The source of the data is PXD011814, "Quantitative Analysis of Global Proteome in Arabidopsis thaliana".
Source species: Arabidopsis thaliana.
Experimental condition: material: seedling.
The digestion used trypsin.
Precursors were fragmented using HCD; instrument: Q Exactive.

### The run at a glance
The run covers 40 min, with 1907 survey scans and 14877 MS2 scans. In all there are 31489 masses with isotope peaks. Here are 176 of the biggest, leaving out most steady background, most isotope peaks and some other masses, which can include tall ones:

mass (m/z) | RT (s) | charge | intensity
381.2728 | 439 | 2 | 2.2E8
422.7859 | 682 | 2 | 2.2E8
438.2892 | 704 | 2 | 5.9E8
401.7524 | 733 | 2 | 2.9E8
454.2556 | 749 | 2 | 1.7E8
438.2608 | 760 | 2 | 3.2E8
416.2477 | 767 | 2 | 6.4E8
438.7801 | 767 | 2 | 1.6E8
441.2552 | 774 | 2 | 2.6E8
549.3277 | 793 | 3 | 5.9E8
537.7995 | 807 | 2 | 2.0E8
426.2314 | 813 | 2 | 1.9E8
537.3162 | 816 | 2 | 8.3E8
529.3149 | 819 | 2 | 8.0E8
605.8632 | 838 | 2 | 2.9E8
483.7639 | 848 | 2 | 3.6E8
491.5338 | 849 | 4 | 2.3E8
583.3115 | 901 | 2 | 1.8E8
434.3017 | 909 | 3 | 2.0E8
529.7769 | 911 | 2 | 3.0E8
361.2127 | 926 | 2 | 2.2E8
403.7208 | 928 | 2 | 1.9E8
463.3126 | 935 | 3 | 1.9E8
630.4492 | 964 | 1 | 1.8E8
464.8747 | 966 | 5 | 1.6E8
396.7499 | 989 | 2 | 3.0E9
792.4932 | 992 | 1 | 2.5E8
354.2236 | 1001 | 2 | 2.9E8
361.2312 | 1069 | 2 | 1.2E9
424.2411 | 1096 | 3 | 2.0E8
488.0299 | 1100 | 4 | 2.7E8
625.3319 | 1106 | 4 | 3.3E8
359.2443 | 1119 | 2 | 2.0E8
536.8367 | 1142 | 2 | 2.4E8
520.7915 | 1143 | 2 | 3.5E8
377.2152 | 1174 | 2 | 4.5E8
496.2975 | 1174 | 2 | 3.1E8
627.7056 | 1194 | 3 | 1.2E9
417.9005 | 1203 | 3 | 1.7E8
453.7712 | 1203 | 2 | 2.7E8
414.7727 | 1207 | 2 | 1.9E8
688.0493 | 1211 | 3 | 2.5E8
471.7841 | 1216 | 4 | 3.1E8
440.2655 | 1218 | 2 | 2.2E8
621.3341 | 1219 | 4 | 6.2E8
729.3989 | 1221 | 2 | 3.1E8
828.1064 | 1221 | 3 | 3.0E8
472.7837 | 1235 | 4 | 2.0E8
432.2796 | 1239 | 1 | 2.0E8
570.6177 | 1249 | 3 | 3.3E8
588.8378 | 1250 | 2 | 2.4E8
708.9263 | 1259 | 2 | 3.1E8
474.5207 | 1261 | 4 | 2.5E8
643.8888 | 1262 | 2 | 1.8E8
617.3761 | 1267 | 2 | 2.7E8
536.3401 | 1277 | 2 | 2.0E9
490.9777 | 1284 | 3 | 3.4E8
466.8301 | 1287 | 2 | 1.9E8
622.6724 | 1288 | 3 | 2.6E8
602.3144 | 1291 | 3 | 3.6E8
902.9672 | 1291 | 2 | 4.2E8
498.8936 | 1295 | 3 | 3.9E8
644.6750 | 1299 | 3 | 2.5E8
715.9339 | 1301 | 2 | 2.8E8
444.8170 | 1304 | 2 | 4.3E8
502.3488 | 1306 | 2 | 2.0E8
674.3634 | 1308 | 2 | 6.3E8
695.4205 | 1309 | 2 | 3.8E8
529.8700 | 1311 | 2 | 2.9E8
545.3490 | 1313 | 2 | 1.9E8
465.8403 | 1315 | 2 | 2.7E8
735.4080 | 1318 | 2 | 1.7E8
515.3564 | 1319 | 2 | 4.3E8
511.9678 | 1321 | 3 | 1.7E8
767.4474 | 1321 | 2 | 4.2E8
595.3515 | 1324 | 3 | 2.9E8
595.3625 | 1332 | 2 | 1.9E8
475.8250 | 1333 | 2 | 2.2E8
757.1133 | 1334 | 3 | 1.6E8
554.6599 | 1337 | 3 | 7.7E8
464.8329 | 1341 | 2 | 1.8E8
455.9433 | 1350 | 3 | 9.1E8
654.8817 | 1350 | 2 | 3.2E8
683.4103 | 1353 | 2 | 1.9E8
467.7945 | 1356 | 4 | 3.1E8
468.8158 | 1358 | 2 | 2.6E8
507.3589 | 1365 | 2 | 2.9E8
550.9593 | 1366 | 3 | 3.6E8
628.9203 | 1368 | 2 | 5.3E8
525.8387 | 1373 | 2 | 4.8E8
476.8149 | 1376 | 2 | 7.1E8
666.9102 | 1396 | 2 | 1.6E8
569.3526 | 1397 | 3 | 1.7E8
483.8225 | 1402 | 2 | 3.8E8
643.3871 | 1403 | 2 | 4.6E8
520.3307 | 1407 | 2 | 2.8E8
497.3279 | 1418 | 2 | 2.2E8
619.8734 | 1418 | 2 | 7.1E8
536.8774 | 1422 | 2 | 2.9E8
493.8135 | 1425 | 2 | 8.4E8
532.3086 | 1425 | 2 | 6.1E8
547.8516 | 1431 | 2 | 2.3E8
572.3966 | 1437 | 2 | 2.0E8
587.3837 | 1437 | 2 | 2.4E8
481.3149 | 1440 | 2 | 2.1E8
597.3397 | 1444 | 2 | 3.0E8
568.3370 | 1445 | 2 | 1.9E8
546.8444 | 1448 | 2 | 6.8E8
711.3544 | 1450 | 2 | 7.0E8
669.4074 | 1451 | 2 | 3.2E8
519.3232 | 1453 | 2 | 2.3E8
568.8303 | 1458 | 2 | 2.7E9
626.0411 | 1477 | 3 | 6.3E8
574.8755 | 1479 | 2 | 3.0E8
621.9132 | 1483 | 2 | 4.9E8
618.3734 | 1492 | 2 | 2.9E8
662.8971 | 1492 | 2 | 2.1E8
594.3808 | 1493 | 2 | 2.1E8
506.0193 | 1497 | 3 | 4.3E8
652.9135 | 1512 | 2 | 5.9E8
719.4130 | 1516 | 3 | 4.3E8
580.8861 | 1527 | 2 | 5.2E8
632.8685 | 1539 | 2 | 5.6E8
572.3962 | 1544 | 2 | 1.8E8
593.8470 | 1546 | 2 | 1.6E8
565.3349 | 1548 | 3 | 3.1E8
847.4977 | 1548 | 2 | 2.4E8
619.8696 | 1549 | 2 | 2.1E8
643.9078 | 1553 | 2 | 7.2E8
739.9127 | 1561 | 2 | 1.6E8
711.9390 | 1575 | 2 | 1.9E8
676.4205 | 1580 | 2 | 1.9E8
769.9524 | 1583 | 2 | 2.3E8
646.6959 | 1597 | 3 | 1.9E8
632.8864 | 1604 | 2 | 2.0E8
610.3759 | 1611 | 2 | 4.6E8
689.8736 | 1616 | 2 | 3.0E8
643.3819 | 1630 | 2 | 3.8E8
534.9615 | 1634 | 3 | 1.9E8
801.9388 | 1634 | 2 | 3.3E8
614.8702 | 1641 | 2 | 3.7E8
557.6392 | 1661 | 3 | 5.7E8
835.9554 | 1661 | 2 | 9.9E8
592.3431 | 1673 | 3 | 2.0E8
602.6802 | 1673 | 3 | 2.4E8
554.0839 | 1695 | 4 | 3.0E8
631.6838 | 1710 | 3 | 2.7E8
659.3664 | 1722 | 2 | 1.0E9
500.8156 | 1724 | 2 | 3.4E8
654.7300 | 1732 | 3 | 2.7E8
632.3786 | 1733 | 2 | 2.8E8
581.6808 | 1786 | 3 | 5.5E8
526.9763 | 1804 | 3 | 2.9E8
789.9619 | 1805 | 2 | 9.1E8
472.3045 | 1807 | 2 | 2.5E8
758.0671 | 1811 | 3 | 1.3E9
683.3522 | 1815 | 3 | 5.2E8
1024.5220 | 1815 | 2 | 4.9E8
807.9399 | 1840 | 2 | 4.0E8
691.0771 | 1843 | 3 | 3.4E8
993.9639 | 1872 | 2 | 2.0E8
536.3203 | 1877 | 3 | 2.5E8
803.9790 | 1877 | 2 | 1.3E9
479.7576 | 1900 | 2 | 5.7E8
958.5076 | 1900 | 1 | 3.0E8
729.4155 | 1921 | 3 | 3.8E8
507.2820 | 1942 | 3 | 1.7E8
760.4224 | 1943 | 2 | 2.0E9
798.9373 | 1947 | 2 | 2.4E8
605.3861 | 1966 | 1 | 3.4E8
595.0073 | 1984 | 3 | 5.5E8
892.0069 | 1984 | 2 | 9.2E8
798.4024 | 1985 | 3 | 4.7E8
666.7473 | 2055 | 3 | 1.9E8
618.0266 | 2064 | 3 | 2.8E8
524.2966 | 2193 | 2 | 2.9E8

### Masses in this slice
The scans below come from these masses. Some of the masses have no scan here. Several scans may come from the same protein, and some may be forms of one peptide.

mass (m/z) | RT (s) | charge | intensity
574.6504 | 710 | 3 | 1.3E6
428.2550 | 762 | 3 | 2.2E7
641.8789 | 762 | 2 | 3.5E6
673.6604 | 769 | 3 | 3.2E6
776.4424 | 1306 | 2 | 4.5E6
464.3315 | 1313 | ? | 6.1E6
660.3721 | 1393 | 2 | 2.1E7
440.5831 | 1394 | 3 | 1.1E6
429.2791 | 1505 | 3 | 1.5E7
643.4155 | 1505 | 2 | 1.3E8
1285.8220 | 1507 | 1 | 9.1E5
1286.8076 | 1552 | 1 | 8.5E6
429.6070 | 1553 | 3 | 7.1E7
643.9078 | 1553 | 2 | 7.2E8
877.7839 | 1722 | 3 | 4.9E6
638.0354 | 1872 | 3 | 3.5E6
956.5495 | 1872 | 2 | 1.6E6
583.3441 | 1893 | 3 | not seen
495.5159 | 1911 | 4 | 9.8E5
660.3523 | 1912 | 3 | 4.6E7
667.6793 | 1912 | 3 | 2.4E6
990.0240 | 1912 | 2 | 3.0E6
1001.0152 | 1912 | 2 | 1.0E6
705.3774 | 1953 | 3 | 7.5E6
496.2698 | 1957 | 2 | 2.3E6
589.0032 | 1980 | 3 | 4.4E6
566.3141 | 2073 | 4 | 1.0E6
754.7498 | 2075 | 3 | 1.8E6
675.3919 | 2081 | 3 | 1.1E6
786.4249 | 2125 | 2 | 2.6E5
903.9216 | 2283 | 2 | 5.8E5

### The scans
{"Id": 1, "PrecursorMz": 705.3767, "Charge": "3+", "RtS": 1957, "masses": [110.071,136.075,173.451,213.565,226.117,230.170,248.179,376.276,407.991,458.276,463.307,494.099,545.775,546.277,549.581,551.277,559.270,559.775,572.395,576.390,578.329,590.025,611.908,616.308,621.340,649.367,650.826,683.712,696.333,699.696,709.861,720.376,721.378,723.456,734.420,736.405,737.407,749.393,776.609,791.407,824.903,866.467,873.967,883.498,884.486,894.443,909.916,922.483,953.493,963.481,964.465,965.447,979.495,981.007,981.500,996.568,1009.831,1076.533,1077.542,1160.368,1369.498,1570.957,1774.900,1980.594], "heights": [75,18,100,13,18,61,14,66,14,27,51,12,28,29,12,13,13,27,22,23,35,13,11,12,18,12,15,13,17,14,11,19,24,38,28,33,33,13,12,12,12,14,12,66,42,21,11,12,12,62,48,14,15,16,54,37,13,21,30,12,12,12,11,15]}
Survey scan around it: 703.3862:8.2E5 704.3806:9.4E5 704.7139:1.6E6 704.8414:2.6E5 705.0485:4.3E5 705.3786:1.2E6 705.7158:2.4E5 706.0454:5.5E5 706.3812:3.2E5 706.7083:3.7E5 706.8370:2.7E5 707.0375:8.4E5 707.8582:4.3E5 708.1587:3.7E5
Interpreted peaks: y1 = 376.276, y2 = 463.307, y3 = 576.390, y4 = 723.456, y5 = 883.498, y6 = 996.568, b2 = 458.276, b3 = 621.340, b4 = 734.420, b5 = 894.443, b6 = 981.500, b7 2+ = 559.775, b8 2+ = 616.308, b9 2+ = 696.333, y5-NH3 = 866.467, b6-H2O = 963.481, a6 = 953.493, precursor-NH3 3+ = 699.696, immonium H = 110.071, immonium Y = 136.075, whole tag = 230.170
Top hit: [+229.1629]-IDYLC[+57.0215]SHLC[+57.0215]FLSK[+229.1629]
Match probability: 0.99

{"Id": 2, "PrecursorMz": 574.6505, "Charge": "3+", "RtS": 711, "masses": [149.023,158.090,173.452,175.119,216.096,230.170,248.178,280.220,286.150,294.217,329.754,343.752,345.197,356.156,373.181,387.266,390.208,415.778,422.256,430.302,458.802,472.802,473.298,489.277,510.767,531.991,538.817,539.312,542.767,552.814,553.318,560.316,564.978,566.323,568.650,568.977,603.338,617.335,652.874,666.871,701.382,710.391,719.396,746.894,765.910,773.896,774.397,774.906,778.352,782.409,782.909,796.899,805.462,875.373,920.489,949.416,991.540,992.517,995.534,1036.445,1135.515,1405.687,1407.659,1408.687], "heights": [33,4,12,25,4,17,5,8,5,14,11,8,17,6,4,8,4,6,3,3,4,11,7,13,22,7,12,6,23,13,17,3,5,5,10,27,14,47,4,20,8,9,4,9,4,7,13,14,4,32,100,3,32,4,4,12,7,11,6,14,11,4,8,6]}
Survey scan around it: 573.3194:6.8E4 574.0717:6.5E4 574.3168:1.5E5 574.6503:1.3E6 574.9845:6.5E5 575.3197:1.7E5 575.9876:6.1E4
Interpreted peaks: y1 = 175.119, y3 = 390.208, y4 = 489.277, y6 = 778.352, y8 = 949.416, y9 = 1036.445, y10 = 1135.515, b1 2+ = 294.217, b2 2+ = 343.752, b3 2+ = 387.266, b4 2+ = 415.778, b5 2+ = 472.802, b6 2+ = 552.814, b7 2+ = 617.335, b8 2+ = 666.871, b9 2+ = 710.391, y1-NH3 = 158.090, y2-NH3 = 286.150, y3-NH3 = 373.181, y7-NH3 = 875.373, b9-H2O 2+ = 701.382, b10-NH3 2+ = 765.910, precursor-H2O 3+ = 568.650, precursor-NH3 3+ = 568.977, whole tag = 230.170, b6 2+ M+1 = 553.318
Top hit: [+229.1629]-K[+229.1629]VSGNC[+57.0215]EVSQR
Match probability: 0.99

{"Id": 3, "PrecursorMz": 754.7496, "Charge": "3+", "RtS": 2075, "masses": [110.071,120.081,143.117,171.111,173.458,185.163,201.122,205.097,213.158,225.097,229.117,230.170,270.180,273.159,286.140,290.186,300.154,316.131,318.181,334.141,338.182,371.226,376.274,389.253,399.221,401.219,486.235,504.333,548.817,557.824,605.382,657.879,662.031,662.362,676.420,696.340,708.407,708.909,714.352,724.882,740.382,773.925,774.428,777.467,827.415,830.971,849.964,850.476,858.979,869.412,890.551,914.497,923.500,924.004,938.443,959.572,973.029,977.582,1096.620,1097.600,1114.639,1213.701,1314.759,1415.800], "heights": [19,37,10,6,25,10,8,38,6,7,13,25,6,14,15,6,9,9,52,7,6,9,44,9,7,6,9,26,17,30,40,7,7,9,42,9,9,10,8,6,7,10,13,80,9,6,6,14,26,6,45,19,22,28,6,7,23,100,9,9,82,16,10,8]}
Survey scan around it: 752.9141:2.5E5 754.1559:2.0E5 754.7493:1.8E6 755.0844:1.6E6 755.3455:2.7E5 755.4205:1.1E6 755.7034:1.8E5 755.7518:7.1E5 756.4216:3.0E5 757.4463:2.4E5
Interpreted peaks: y1 = 376.274, y2 = 504.333, y3 = 605.382, y4 = 676.420, y5 = 777.467, y6 = 890.551, y7 = 977.582, y8 = 1114.639, y8 2+ = 557.824, y9 = 1213.701, y10 = 1314.759, y10 2+ = 657.879, y11 = 1415.800, y11 2+ = 708.407, y12 2+ = 773.925, y14 2+ = 858.979, y15 2+ = 923.500, y16 2+ = 973.029, b2 = 205.097, b3 = 318.181, y7-H2O = 959.572, y8-H2O = 1096.620, y8-H2O 2+ = 548.817, y14-H2O 2+ = 849.964, y15-H2O 2+ = 914.497, a3 = 290.186, internal GI-CO = 143.117, internal GI = 171.111, internal IV-CO = 185.163, internal TV = 201.122, internal IV = 213.158, internal HS = 225.097, internal VE = 229.117, internal GIV = 270.180, internal VEG = 286.140, internal EGL = 300.154, internal MTT-H2O = 316.131, internal MTT = 334.141, internal TVH = 338.182, internal GIVE = 399.221, immonium H = 110.071, immonium F = 120.081, whole tag = 230.170, y11 2+ M+1 = 708.909, y12 2+ M+1 = 774.428, y15 2+ M+1 = 924.004
Top hit: FGIVEGLMTTVHSITATQK[+229.1629]
Match probability: 0.99

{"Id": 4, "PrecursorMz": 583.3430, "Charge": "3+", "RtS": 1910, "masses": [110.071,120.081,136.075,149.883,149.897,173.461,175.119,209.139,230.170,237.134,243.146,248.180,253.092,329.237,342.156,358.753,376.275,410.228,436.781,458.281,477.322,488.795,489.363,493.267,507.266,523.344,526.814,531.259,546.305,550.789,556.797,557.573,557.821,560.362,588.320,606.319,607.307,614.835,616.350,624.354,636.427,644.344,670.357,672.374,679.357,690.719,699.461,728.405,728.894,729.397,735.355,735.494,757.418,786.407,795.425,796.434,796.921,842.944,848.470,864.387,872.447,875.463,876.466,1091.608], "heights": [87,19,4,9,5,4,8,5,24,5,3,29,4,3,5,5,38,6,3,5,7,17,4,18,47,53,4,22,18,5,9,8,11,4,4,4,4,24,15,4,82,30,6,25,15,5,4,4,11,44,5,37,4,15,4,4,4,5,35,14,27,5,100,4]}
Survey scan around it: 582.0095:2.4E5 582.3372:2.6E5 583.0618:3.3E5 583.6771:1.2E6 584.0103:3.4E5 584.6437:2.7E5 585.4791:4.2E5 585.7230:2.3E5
Interpreted peaks: y1 = 376.275, y2 = 523.344, y3 = 636.427, y4 = 735.494, y5 2+ = 436.781, b1 = 329.237, b2 = 458.281, b4 = 672.374, b5 = 729.397, b6 = 876.466, b7 2+ = 507.266, b8 2+ = 556.797, a6 = 848.470, internal HV-CO = 209.139, internal HV = 237.134, internal GFH = 342.156, immonium H = 110.071, immonium F = 120.081, whole tag = 230.170
Top hit: [+229.1629]-VEVDGFHVLFK[+229.1629]
Match probability: 0.99

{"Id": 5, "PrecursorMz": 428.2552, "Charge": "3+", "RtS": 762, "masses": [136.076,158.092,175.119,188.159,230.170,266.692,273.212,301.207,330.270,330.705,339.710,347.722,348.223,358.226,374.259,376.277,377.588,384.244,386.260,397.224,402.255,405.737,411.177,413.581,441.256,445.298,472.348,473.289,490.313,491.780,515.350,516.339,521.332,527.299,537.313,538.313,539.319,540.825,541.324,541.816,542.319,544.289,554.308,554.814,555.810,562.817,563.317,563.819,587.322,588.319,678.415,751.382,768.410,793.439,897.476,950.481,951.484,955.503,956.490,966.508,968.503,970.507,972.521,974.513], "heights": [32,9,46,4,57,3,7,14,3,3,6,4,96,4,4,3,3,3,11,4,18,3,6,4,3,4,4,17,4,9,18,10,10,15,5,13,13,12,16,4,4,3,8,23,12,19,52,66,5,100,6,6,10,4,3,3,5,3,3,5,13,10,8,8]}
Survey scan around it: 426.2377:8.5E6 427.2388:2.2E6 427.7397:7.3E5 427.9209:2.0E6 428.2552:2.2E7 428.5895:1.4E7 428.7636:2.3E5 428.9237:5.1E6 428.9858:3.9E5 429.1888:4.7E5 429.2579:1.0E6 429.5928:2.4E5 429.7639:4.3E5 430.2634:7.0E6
Interpreted peaks: y1 = 175.119, y2 2+ = 266.692, y3 2+ = 348.223, y4 2+ = 405.737, y5 2+ = 441.256, y6 2+ = 491.780, b1 = 301.207, b2 = 402.255, b3 = 473.289, b4 = 588.319, b5 = 751.382, y1-NH3 = 158.092, y2-NH3 = 515.350, y3-NH3 = 678.415, y3-NH3 2+ = 339.710, y4-NH3 = 793.439, y4-NH3 2+ = 397.224, b2-H2O = 384.244, a1 = 273.212, a2 = 374.259, a3 = 445.298, internal YK[+229.1629] = 521.332, immonium Y = 136.076, whole tag = 230.170
Top hit: [+229.1629]-ATADYK[+229.1629]R
Match probability: 0.99

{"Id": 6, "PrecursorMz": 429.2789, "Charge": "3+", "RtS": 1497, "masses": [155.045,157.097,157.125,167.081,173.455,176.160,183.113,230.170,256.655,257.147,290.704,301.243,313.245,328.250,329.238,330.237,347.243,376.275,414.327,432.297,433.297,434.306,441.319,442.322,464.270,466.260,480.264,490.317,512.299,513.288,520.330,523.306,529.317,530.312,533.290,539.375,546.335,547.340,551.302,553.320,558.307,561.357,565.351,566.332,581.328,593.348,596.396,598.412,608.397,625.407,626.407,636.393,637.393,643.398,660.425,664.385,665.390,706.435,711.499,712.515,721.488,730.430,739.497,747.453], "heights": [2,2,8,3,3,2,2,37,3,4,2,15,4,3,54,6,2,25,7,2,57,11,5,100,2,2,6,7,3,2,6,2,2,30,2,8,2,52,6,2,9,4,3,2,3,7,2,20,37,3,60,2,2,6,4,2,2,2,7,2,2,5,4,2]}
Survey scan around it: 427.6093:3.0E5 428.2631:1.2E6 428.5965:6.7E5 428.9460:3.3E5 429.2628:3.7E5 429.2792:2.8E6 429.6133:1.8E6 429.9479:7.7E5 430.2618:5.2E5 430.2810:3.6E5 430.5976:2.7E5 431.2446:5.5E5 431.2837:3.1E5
Interpreted peaks: y1 = 376.275, y2 = 433.297, y3 = 547.340, y4 = 660.425, y5 = 747.453, b1 = 329.238, b2 = 442.322, b3 = 539.375, b4 = 626.407, b5 = 739.497, y3-NH3 = 530.312, y4-NH3 = 643.398, y5-NH3 = 730.430, b4-H2O = 608.397, a1 = 301.243, a2 = 414.327, a4 = 598.412, a5 = 711.499, whole tag = 230.170
Top hit: [+229.1629]-VLPSLNGK[+229.1629]
Match probability: 0.99

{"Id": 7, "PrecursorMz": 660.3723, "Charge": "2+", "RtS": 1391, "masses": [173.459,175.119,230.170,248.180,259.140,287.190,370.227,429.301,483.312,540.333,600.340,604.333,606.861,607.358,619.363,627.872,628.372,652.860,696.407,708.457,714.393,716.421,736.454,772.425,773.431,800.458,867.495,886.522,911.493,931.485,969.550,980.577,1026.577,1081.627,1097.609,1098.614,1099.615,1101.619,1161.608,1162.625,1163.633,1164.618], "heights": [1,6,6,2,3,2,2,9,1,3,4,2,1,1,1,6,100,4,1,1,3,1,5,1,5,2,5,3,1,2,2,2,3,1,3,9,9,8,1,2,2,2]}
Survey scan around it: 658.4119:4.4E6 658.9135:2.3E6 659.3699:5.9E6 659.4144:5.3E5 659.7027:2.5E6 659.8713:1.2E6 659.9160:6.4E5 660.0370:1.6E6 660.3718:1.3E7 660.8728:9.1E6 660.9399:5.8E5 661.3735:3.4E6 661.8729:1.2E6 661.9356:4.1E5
Interpreted peaks: y1 = 175.119, y5 = 619.363, y6 = 716.421, y7 = 773.431, y8 = 886.522, b1 = 287.190, b4 = 604.333, b6 = 800.458, b7 = 931.485, y2-NH3 = 259.140, y9-CH4SO = 969.550, b2-CH4SO = 370.227, b3-CH4SO = 483.312, b4-CH4SO = 540.333, b6-CH4SO = 736.454, b7-CH4SO = 867.495, b8-CH4SO = 980.577, b8-H2O = 1026.577, b9-CH4SO = 1081.627, precursor-CH4SO 2+ = 628.372, whole tag = 230.170
Top hit: [+229.1629]-GM[+15.9949]IGPVMITR
Match probability: 0.90

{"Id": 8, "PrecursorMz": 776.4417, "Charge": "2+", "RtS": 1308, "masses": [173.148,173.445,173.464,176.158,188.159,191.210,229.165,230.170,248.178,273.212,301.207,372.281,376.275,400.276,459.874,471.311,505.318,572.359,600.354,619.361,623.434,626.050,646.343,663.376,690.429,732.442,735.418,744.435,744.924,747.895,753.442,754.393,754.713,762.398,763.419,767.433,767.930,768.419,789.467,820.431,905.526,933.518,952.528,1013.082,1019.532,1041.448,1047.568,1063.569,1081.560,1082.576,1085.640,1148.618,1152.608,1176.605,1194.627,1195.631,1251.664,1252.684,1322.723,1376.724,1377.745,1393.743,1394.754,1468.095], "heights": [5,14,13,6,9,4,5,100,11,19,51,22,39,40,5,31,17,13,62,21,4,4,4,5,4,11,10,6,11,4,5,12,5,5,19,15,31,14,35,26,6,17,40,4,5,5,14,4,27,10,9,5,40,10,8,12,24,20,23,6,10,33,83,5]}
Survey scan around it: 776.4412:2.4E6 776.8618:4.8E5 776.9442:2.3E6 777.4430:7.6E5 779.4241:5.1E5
Interpreted peaks: y1 = 376.275, y2 = 505.318, y3 = 619.361, y4 = 732.442, y5 = 789.467, y6 = 952.528, y7 = 1081.560, y8 = 1152.608, y9 = 1251.664, b1 = 301.207, b2 = 400.276, b3 = 471.311, b4 = 600.354, b5 = 763.419, b6 = 820.431, b7 = 933.518, b8 = 1047.568, b9 = 1176.605, y7-H2O = 1063.569, a1 = 273.212, a2 = 372.281, a4 = 572.359, a5 = 735.418, a7 = 905.526, a9 = 1148.618, precursor-H2O 2+ = 767.433, precursor-NH3 2+ = 767.930, whole tag = 230.170
Top hit: [+229.1629]-AVAEYGLNEK[+229.1629]
Match probability: 0.99

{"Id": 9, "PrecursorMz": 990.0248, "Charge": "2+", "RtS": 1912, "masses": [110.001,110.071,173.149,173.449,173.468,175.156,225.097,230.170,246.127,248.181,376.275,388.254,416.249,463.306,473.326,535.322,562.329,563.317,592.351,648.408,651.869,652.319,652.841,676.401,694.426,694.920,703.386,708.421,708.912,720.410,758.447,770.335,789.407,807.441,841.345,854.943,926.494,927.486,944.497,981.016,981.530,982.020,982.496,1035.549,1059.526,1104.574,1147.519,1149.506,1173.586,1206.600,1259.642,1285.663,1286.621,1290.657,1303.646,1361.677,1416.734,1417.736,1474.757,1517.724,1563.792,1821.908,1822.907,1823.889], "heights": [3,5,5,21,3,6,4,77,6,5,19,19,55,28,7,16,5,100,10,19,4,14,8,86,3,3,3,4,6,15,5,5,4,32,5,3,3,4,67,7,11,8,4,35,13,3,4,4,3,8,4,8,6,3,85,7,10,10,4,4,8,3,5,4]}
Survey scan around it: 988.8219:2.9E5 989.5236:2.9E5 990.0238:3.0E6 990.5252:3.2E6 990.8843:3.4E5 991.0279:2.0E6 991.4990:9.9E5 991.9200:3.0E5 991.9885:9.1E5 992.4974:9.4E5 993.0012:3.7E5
Interpreted peaks: y1 = 376.275, y2 = 463.306, y3 = 592.351, y4 = 720.410, y5 = 807.441, y6 = 944.497, y7 = 1059.526, y8 = 1206.600, y9 = 1303.646, y9 2+ = 652.319, y10 = 1416.734, y11 = 1563.792, b1 = 416.249, b2 = 563.317, b3 = 676.401, b6 = 1035.549, b8 = 1259.642, y4-NH3 = 703.386, y6-H2O = 926.494, y9-NH3 = 1286.621, a1 = 388.254, a2 = 535.322, a3 = 648.408, precursor-H2O 2+ = 981.016, internal HS = 225.097, immonium H = 110.071, whole tag = 230.170, y10 M+1 = 1417.736
Top hit: [+229.1629]-WFLPFDHSQESK[+229.1629]
Match probability: 0.99

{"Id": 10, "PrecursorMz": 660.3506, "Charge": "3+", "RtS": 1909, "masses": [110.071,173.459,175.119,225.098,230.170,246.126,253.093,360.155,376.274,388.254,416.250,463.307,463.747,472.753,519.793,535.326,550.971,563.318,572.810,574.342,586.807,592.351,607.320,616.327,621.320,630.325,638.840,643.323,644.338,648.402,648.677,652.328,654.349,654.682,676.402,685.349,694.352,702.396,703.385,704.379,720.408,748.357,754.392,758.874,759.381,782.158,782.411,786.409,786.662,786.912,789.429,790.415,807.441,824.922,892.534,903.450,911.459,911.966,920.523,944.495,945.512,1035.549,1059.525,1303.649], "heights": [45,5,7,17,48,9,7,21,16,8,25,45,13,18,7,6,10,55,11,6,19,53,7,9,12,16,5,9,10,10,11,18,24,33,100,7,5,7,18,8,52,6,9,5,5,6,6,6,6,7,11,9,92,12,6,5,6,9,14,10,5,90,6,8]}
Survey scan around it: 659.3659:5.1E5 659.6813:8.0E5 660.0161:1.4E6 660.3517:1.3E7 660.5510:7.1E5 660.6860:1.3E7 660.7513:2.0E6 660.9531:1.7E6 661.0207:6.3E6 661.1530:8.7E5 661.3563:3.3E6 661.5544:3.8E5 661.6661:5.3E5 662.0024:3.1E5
Same neutral mass as scan 9, at another charge and at about the same time. Recurring here: scan 9's y2, y3, y4, y5, y6, y7, y9 and y9 2+.
Interpreted peaks: y1 = 376.274, y2 = 463.307, y3 = 592.351, y4 = 720.408, y5 = 807.441, y6 = 944.495, y6 2+ = 472.753, y7 = 1059.525, y9 = 1303.649, y9 2+ = 652.328, b1 = 416.250, b2 = 563.318, b3 = 676.402, b5 = 920.523, b6 = 1035.549, b7 2+ = 586.807, b8 2+ = 630.325, b9 2+ = 694.352, b10 2+ = 758.874, y3-H2O = 574.342, y4-H2O = 702.396, y4-NH3 = 703.385, y5-H2O = 789.429, y5-NH3 = 790.415, y6-H2O 2+ = 463.747, y9-H2O 2+ = 643.323, b8-H2O 2+ = 621.320, b9-H2O 2+ = 685.349, a1 = 388.254, a2 = 535.326, a3 = 648.402, a5 = 892.534, precursor-H2O 3+ = 654.349, precursor-NH3 3+ = 654.682, internal HS = 225.098, internal DH = 253.093, internal PFD = 360.155, immonium H = 110.071, whole tag = 230.170, b10 2+ M+1 = 759.381
Top hit: [+229.1629]-WFLPFDHSQESK[+229.1629]
Match probability: 0.99

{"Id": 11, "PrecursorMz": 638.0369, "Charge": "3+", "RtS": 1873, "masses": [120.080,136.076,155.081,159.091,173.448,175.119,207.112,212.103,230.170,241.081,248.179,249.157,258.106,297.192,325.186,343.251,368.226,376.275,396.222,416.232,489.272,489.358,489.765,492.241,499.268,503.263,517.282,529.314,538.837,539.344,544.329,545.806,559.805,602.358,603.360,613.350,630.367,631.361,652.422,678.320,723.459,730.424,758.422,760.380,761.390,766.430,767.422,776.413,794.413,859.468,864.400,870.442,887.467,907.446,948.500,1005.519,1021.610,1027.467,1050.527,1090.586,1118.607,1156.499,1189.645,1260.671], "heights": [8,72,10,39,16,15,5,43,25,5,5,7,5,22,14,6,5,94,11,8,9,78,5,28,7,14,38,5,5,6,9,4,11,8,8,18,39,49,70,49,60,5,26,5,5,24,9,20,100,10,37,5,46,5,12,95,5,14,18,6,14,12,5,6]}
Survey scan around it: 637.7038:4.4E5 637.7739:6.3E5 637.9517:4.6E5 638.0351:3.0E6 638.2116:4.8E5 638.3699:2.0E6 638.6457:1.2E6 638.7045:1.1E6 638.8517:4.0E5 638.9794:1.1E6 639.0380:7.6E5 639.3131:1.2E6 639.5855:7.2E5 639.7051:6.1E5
Interpreted peaks: y1 = 376.275, y2 = 489.358, y3 = 652.422, y4 = 723.459, y8 = 1021.610, b1 = 343.251, b3 = 544.329, b4 = 631.361, b5 = 794.413, b7 = 948.500, b8 = 1005.519, b9 = 1118.607, b10 = 1189.645, b11 = 1260.671, b4-H2O = 613.350, b5-H2O = 776.413, a5 = 766.430, internal PG = 155.081, internal PGG = 212.103, internal PGGL = 325.186, internal PGGLA = 396.222, immonium Y = 136.076, whole tag = 230.170
Top hit: [+229.1629]-LNSSYPGGLAAYIK[+229.1629]
Match probability: 0.99

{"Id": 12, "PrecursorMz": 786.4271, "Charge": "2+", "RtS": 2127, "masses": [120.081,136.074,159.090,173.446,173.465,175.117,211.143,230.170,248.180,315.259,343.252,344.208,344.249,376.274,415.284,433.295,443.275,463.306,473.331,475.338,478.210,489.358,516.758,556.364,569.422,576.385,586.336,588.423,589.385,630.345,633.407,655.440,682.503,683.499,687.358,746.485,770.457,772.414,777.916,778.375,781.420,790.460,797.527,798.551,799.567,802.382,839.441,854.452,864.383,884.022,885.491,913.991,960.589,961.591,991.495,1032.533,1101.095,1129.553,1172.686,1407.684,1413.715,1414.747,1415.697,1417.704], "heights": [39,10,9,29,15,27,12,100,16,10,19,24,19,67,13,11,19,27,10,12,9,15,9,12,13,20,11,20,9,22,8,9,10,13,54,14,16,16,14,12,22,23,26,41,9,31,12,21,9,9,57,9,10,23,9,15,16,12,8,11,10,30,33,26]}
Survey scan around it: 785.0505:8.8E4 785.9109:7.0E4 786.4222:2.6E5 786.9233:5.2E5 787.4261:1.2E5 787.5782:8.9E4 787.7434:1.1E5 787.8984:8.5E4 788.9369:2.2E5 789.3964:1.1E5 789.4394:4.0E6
Interpreted peaks: y1 = 175.117, y5 = 687.358, y6 = 802.382, y9 = 1129.553, b1 = 344.208, b2 = 443.275, b3 = 556.364, b4 = 655.440, b5 = 770.457, b6 = 885.491, b7 = 1032.533, a2 = 415.284, precursor-NH3 2+ = 777.916, immonium F = 120.081, whole tag = 230.170
Top hit: [+229.1629]-NVLVDDFFFAR
Match probability: 0.99

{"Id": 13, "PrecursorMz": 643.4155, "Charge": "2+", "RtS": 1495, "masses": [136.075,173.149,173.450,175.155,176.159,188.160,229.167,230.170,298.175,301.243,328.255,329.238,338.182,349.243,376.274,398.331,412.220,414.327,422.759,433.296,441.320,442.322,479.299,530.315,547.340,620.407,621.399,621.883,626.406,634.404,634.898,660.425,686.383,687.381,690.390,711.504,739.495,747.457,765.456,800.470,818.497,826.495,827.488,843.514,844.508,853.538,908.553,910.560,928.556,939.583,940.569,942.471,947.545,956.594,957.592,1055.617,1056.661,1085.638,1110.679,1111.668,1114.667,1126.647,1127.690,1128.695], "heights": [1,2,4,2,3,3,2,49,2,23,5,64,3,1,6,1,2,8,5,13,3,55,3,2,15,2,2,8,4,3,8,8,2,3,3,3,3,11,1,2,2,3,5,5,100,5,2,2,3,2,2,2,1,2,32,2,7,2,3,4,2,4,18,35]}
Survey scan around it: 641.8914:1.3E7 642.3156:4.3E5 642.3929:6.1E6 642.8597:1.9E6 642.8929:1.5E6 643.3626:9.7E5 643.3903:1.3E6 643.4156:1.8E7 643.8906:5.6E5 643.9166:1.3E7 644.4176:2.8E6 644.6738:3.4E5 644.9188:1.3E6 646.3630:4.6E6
The same neutral mass as scan 6, in a different charge state and at about the same time. The peaks in common include that scan's b2, b4, b5, y1, y2, y3, y4 and y5.
Interpreted peaks: y1 = 376.274, y2 = 433.296, y3 = 547.340, y4 = 660.425, y5 = 747.457, y6 = 844.508, y6 2+ = 422.759, y7 = 957.592, y7 2+ = 479.299, b1 = 329.238, b2 = 442.322, b4 = 626.406, b5 = 739.495, b6 = 853.538, b7 = 910.560, y3-NH3 = 530.315, y6-H2O = 826.495, y6-NH3 = 827.488, y7-H2O = 939.583, y7-NH3 = 940.569, a1 = 301.243, a2 = 414.327, precursor-H2O 2+ = 634.404, precursor-NH3 2+ = 634.898, internal LPS = 298.175, internal PSLN = 412.220, whole tag = 230.170
Top hit: [+229.1629]-VLPSLNGK[+229.1629]
Match probability: 0.99

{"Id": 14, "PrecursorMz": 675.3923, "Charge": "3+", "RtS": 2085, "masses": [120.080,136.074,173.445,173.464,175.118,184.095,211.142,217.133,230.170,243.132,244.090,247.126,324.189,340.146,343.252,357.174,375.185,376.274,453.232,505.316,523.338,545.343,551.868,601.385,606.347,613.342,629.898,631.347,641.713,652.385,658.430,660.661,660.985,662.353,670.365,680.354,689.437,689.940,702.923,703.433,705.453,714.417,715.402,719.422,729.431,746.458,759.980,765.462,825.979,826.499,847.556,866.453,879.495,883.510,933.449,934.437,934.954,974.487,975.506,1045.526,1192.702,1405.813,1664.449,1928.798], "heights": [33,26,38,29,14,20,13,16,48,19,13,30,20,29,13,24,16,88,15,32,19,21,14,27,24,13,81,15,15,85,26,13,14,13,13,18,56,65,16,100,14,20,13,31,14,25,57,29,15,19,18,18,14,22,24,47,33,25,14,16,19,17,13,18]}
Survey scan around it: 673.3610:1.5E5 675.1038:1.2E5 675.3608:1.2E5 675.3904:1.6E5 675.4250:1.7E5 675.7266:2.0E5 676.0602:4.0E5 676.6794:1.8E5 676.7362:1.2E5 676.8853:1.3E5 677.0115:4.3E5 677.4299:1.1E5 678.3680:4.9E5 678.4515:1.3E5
Interpreted peaks: none made
Top hit: no reliable match

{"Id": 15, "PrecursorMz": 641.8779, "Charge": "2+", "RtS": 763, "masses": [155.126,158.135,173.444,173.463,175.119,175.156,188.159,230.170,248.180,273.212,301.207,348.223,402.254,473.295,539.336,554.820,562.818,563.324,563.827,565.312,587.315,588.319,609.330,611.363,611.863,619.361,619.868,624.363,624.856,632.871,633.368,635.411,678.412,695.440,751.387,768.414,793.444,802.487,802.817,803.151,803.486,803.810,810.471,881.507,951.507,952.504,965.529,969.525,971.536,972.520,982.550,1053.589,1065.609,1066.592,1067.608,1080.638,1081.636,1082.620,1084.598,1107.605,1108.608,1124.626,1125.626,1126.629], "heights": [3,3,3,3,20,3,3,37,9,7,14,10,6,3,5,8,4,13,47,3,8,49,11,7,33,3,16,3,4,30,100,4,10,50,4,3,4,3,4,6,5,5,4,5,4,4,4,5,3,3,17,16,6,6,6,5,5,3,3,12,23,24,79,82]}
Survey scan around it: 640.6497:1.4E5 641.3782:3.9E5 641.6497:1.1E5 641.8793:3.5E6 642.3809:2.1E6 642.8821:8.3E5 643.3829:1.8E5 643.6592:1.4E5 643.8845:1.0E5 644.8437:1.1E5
Same neutral mass as scan 5, in a different charge state and at about the same time. Recurring here: that scan's b1, b2, b3, b4, b5 and y1.
Interpreted peaks: y1 = 175.119, y3 = 695.440, y4 = 810.471, y5 = 881.507, y6 = 982.550, b1 = 301.207, b2 = 402.254, b3 = 473.295, b4 = 588.319, b5 = 751.387, b6 2+ = 554.820, y3-NH3 = 678.412, y4-NH3 = 793.444, y6-NH3 = 965.529, a1 = 273.212, precursor-H2O 2+ = 632.871, precursor-NH3 2+ = 633.368, whole tag = 230.170
Top hit: [+229.1629]-ATADYK[+229.1629]R
Match probability: 0.99

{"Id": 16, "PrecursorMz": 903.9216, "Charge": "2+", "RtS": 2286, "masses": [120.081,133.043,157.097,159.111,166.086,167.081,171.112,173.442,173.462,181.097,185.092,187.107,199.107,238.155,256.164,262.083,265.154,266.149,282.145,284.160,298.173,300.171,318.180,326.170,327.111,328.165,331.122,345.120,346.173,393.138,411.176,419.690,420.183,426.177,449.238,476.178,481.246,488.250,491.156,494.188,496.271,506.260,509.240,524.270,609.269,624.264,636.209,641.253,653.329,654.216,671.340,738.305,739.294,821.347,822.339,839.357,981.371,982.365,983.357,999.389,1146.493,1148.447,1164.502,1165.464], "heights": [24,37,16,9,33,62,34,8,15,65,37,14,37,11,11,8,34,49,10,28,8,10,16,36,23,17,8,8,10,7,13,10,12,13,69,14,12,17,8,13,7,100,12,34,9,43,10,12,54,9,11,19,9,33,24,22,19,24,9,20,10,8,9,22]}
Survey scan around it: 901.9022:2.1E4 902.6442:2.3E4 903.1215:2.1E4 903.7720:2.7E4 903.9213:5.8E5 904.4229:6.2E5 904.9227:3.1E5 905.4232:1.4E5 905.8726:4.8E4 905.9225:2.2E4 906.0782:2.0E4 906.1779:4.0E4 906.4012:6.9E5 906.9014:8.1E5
Interpreted peaks: none made
Top hit: no peptide assigned

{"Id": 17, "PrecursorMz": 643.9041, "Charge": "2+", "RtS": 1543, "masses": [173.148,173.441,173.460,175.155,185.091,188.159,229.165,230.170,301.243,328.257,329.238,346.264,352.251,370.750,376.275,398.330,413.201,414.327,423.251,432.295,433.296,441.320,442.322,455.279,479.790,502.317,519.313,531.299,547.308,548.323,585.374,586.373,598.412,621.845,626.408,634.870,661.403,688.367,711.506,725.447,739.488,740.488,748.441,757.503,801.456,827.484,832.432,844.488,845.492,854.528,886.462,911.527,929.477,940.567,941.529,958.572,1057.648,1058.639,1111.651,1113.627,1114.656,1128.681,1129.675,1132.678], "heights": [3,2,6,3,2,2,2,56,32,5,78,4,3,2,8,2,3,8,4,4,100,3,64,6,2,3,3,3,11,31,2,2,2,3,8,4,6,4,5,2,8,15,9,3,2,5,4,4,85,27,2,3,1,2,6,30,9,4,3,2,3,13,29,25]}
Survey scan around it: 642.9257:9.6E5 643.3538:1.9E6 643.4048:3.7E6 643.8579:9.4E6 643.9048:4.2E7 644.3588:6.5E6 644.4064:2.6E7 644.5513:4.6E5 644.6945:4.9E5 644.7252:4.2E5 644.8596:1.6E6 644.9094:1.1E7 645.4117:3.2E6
Relative to scan 13, this peptide measures about 0.98 Da heavier. The peaks in common include that scan's b1, b2, b4, b5, y1 and y2. Shifted by that mass: scan 13's b6 to 854.528, b7 to 911.527, y3 to 548.323, y4 to 661.403, y5 to 748.441.
Interpreted peaks: y1 = 376.275, y2 = 433.296, y3 = 548.323, y4 = 661.403, y5 = 748.441, y6 = 845.492, y6 2+ = 423.251, y7 = 958.572, y7 2+ = 479.790, b1 = 329.238, b2 = 442.322, b4 = 626.408, b5 = 739.488, b6 = 854.528, b7 = 911.527, y3-NH3 = 531.299, y6-H2O = 827.484, y7-H2O = 940.567, a1 = 301.243, a2 = 414.327, a4 = 598.412, internal PS = 185.091, internal PSLN[+0.9840] = 413.201, whole tag = 230.170
Top hit: [+229.1629]-VLPSLN[+0.9840]GK[+229.1629]
Match probability: 0.99

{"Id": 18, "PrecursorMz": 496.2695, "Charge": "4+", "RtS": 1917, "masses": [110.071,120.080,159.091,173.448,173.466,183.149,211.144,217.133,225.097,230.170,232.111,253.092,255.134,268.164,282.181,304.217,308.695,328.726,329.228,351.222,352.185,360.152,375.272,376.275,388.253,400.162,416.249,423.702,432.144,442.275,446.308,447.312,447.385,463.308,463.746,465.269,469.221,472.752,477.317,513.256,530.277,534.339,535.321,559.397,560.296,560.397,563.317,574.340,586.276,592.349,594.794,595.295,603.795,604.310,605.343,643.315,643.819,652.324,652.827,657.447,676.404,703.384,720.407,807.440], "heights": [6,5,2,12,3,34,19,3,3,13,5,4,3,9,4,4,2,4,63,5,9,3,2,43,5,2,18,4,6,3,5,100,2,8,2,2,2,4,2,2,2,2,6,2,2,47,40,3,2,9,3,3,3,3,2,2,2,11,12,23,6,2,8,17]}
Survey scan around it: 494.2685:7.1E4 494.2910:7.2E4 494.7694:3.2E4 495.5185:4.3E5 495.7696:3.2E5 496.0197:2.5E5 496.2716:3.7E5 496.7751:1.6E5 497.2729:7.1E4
Interpreted peaks: y1 = 376.275, y2 = 463.308, y3 = 592.349, y4 = 720.407, y5 = 807.440, y6 2+ = 472.752, y8 2+ = 603.795, y9 2+ = 652.324, b1 = 416.249, b2 = 563.317, b3 = 676.404, y3-H2O = 574.340, y4-NH3 = 703.384, y6-H2O 2+ = 463.746, y8-H2O 2+ = 594.794, y9-H2O 2+ = 643.315, y9-NH3 2+ = 643.819, a1 = 388.253, a2 = 535.321, internal PFD = 360.152, internal FDH = 400.162, immonium H = 110.071, immonium F = 120.080, immonium W = 159.091, whole tag = 230.170, y8-H2O 2+ M+1 = 595.295, y9 2+ M+1 = 652.827
Top hit: [+229.1629]-WFLPFDHSQESK[+229.1629] with an M+3 precursor
Match probability: 0.99

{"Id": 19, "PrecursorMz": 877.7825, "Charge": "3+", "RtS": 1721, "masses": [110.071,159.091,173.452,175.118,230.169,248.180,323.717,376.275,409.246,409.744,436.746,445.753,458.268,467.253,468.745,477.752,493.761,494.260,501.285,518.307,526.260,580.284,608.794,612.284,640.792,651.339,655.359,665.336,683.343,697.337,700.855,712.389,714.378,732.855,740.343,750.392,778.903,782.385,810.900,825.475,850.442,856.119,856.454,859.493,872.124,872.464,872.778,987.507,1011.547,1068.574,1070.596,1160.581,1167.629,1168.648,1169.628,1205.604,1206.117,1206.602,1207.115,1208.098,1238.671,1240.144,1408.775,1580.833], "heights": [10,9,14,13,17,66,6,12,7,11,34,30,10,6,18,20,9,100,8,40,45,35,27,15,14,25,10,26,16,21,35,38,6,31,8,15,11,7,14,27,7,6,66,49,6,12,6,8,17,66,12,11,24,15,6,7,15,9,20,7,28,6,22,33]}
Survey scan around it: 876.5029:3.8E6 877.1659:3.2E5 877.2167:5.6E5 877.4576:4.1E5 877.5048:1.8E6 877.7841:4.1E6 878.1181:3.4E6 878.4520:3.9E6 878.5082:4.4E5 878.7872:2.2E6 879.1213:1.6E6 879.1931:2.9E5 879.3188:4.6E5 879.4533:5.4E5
Interpreted peaks: none made
Top hit: no confident match

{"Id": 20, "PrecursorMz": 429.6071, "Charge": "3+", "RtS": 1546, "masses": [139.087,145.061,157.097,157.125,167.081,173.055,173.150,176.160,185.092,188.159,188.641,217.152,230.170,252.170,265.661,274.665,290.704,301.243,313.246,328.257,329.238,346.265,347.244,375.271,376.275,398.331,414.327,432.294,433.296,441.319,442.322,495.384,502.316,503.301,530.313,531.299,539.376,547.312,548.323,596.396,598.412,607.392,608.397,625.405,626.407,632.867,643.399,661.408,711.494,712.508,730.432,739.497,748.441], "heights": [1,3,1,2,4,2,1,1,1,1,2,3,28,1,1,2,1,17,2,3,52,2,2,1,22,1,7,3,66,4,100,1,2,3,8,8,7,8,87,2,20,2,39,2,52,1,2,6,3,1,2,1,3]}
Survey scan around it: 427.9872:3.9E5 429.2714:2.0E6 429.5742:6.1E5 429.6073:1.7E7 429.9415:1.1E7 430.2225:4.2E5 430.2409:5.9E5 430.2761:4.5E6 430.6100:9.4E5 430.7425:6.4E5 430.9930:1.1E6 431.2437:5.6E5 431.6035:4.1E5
The same neutral mass as scan 17, in a different charge state and at about the same time. The peaks in common include scan 17's b2, b4, b5, y1, y2, y3, y4 and y5.
Interpreted peaks: y1 = 376.275, y1 2+ = 188.641, y2 = 433.296, y2 2+ = 217.152, y3 = 548.323, y3 2+ = 274.665, y4 = 661.408, y5 = 748.441, b1 = 329.238, b2 = 442.322, b3 = 539.376, b4 = 626.407, b5 = 739.497, y3-H2O = 530.313, y3-NH3 = 531.299, y4-H2O = 643.399, y5-H2O = 730.432, b4-H2O = 608.397, a1 = 301.243, a2 = 414.327, a4 = 598.412, a5 = 711.494, internal N[+0.9840]G-CO = 145.061, internal PS-CO = 157.097, internal PS-H2O = 167.081, internal N[+0.9840]G = 173.055, internal PS = 185.092, whole tag = 230.170
Top hit: [+229.1629]-VLPSLN[+0.9840]GK[+229.1629]
Match probability: 0.99

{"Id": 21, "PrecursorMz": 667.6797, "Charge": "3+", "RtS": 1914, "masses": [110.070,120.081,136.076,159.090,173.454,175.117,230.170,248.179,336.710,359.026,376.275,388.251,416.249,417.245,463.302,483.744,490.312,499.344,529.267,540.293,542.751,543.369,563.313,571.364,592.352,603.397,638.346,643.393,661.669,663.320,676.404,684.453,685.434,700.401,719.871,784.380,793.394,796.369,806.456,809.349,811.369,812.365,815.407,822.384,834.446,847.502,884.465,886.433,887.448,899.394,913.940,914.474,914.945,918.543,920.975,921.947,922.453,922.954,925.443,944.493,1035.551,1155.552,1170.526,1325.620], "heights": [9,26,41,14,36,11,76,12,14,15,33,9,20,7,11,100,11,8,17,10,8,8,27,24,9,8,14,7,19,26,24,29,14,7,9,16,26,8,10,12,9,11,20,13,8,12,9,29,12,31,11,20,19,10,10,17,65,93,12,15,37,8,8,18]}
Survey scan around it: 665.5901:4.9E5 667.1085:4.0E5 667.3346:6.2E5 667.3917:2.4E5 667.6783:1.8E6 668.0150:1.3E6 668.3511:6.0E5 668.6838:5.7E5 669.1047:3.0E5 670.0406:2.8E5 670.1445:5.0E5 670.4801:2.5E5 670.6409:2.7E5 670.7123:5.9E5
Compared with scan 9, the neutral mass is about 21.98 Da heavier. Recurring here: scan 9's b1, b2, b3, y1, y2, y3 and y6. Shifted by that mass, divided by the ion's charge: that scan's y9 to 1325.620, y9 2+ to 663.320.
Interpreted peaks: y1 = 376.275, y2 = 463.302, y3 = 592.352, y6 = 944.493, y9 = 1325.620, y9 2+ = 663.320, y10 2+ = 719.871, y11 2+ = 793.394, y11 3+ = 529.267, b1 = 416.249, b2 = 563.313, b3 = 676.404, y11-H2O 2+ = 784.380, a1 = 388.251, precursor-H2O 3+ = 661.669, immonium H = 110.070, immonium F = 120.081, immonium W = 159.090, whole tag = 230.170
Top hit: [+229.1629]-WFLPFDHSQESK[+229.1629] with a sodium ion in place of a proton (+21.982 Da) (unlocalised)
Match probability: 0.90

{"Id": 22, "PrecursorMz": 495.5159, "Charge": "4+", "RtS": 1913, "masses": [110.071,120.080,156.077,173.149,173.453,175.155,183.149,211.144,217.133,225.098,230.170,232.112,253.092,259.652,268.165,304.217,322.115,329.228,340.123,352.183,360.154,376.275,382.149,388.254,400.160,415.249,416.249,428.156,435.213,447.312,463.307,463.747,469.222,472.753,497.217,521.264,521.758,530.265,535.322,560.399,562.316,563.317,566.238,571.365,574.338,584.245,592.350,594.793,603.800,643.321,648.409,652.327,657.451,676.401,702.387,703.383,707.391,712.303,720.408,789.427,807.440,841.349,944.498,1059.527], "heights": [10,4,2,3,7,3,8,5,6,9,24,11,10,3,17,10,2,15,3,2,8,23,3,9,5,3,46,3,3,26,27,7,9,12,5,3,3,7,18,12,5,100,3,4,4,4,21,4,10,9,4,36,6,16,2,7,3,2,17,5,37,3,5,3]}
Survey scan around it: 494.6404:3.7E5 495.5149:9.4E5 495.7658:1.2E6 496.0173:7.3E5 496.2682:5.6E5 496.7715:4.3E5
The same neutral mass as scan 9, at another charge and at about the same time. Shared peaks include that scan's y1, y2, y3, y4, y5, y6, y7 and y9 2+.
Interpreted peaks: y1 = 376.275, y2 = 463.307, y3 = 592.350, y4 = 720.408, y5 = 807.440, y6 = 944.498, y6 2+ = 472.753, y7 = 1059.527, y7 2+ = 530.265, y8 2+ = 603.800, y9 2+ = 652.327, b1 = 416.249, b2 = 563.317, b3 = 676.401, y3-H2O = 574.338, y4-NH3 = 703.383, y5-H2O = 789.427, y6-H2O 2+ = 463.747, y7-H2O 2+ = 521.264, y7-NH3 2+ = 521.758, y8-H2O 2+ = 594.793, y9-H2O 2+ = 643.321, a1 = 388.254, a2 = 535.322, a3 = 648.409, internal LP-CO = 183.149, internal LP = 211.144, internal HS = 225.098, internal DH = 253.092, internal DHS-H2O = 322.115, internal DHS = 340.123, internal PFD = 360.154, internal FDH = 400.160, internal PFDH = 497.217, internal PFDHS = 584.245, internal PFDHSQ = 712.303, immonium H = 110.071, immonium F = 120.080, whole tag = 230.170
Top hit: [+229.1629]-WFLPFDHSQESK[+229.1629]
Match probability: 0.99

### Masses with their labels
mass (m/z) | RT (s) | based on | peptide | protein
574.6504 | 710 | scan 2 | [+229.1629]-K[+229.1629]VSGNC[+57.0215]EVSQR | USP
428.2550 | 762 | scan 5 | [+229.1629]-ATADYK[+229.1629]R | TGG1
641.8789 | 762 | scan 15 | [+229.1629]-ATADYK[+229.1629]R | TGG1
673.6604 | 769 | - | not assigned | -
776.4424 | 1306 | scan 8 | [+229.1629]-AVAEYGLNEK[+229.1629] | FTSH9
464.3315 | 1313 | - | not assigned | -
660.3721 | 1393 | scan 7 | [+229.1629]-GM[+15.9949]IGPVMITR | TGG1
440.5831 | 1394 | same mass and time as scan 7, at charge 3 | [+229.1629]-GM[+15.9949]IGPVMITR | TGG1
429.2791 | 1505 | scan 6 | [+229.1629]-VLPSLNGK[+229.1629] | GAPC2
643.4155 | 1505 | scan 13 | [+229.1629]-VLPSLNGK[+229.1629] | GAPC2
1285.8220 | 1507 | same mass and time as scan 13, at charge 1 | [+229.1629]-VLPSLNGK[+229.1629] | GAPC2
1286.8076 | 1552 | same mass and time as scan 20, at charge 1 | [+229.1629]-VLPSLN[+0.9840]GK[+229.1629] | GAPC2
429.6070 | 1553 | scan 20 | [+229.1629]-VLPSLN[+0.9840]GK[+229.1629] | GAPC2
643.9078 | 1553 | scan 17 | [+229.1629]-VLPSLN[+0.9840]GK[+229.1629] | GAPC2
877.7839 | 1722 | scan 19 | not assigned | -
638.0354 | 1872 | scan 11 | [+229.1629]-LNSSYPGGLAAYIK[+229.1629] | USP
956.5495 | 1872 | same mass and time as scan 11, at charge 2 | [+229.1629]-LNSSYPGGLAAYIK[+229.1629] | USP
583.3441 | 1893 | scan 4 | [+229.1629]-VEVDGFHVLFK[+229.1629] | FTSH9
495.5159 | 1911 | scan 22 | [+229.1629]-WFLPFDHSQESK[+229.1629] | TGG1
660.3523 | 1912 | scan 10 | [+229.1629]-WFLPFDHSQESK[+229.1629] | TGG1
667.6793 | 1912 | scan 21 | [+229.1629]-WFLPFDHSQESK[+229.1629] with a sodium ion in place of a proton (+21.982 Da) (unlocalised) | TGG1
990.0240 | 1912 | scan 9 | [+229.1629]-WFLPFDHSQESK[+229.1629] | TGG1
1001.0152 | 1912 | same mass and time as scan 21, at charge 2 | [+229.1629]-WFLPFDHSQESK[+229.1629] with a sodium ion in place of a proton (+21.982 Da); the site is not settled | TGG1
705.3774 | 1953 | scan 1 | [+229.1629]-IDYLC[+57.0215]SHLC[+57.0215]FLSK[+229.1629] | TGG1
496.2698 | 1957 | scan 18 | [+229.1629]-WFLPFDHSQESK[+229.1629] with an M+3 precursor | TGG1
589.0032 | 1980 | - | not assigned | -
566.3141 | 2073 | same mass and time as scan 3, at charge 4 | FGIVEGLMTTVHSITATQK[+229.1629] | GAPC2 (or a close relative)
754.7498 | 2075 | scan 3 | FGIVEGLMTTVHSITATQK[+229.1629] | GAPC2 (or a close relative)
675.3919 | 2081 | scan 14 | not assigned | -
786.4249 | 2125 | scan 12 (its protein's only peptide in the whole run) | [+229.1629]-NVLVDDFFFAR | TMKL1 (rests on one peptide)
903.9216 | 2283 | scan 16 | not assigned | -

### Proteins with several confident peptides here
- Scans 1, 5, 7, 9, 10, 15, 18, 21 and 22: 4 peptides of Myrosinase 1 (TGG1, P37702). These scans cover residues 269-290 and 434-453 of its 541 residues.
- Scans 2 and 11: 2 peptides of UDP-sugar pyrophosphorylase (USP, Q9C5I1). These scans cover residues 66-79 and 519-529 of its 614 residues.
- Scans 3, 6, 13, 17 and 20: 2 peptides of Glyceraldehyde-3-phosphate dehydrogenase GAPC2, cytosolic (GAPC2, Q9FX54). These scans cover residues 172-190 and 224-231 of its 338 residues. 1 of the peptides could also come from a close relative.
- Scans 4 and 8: 2 peptides of ATP-dependent zinc metalloprotease FTSH 9, chloroplastic (FTSH9, Q9FIM2). These scans cover residues 193-203 and 688-697 of its 806 residues.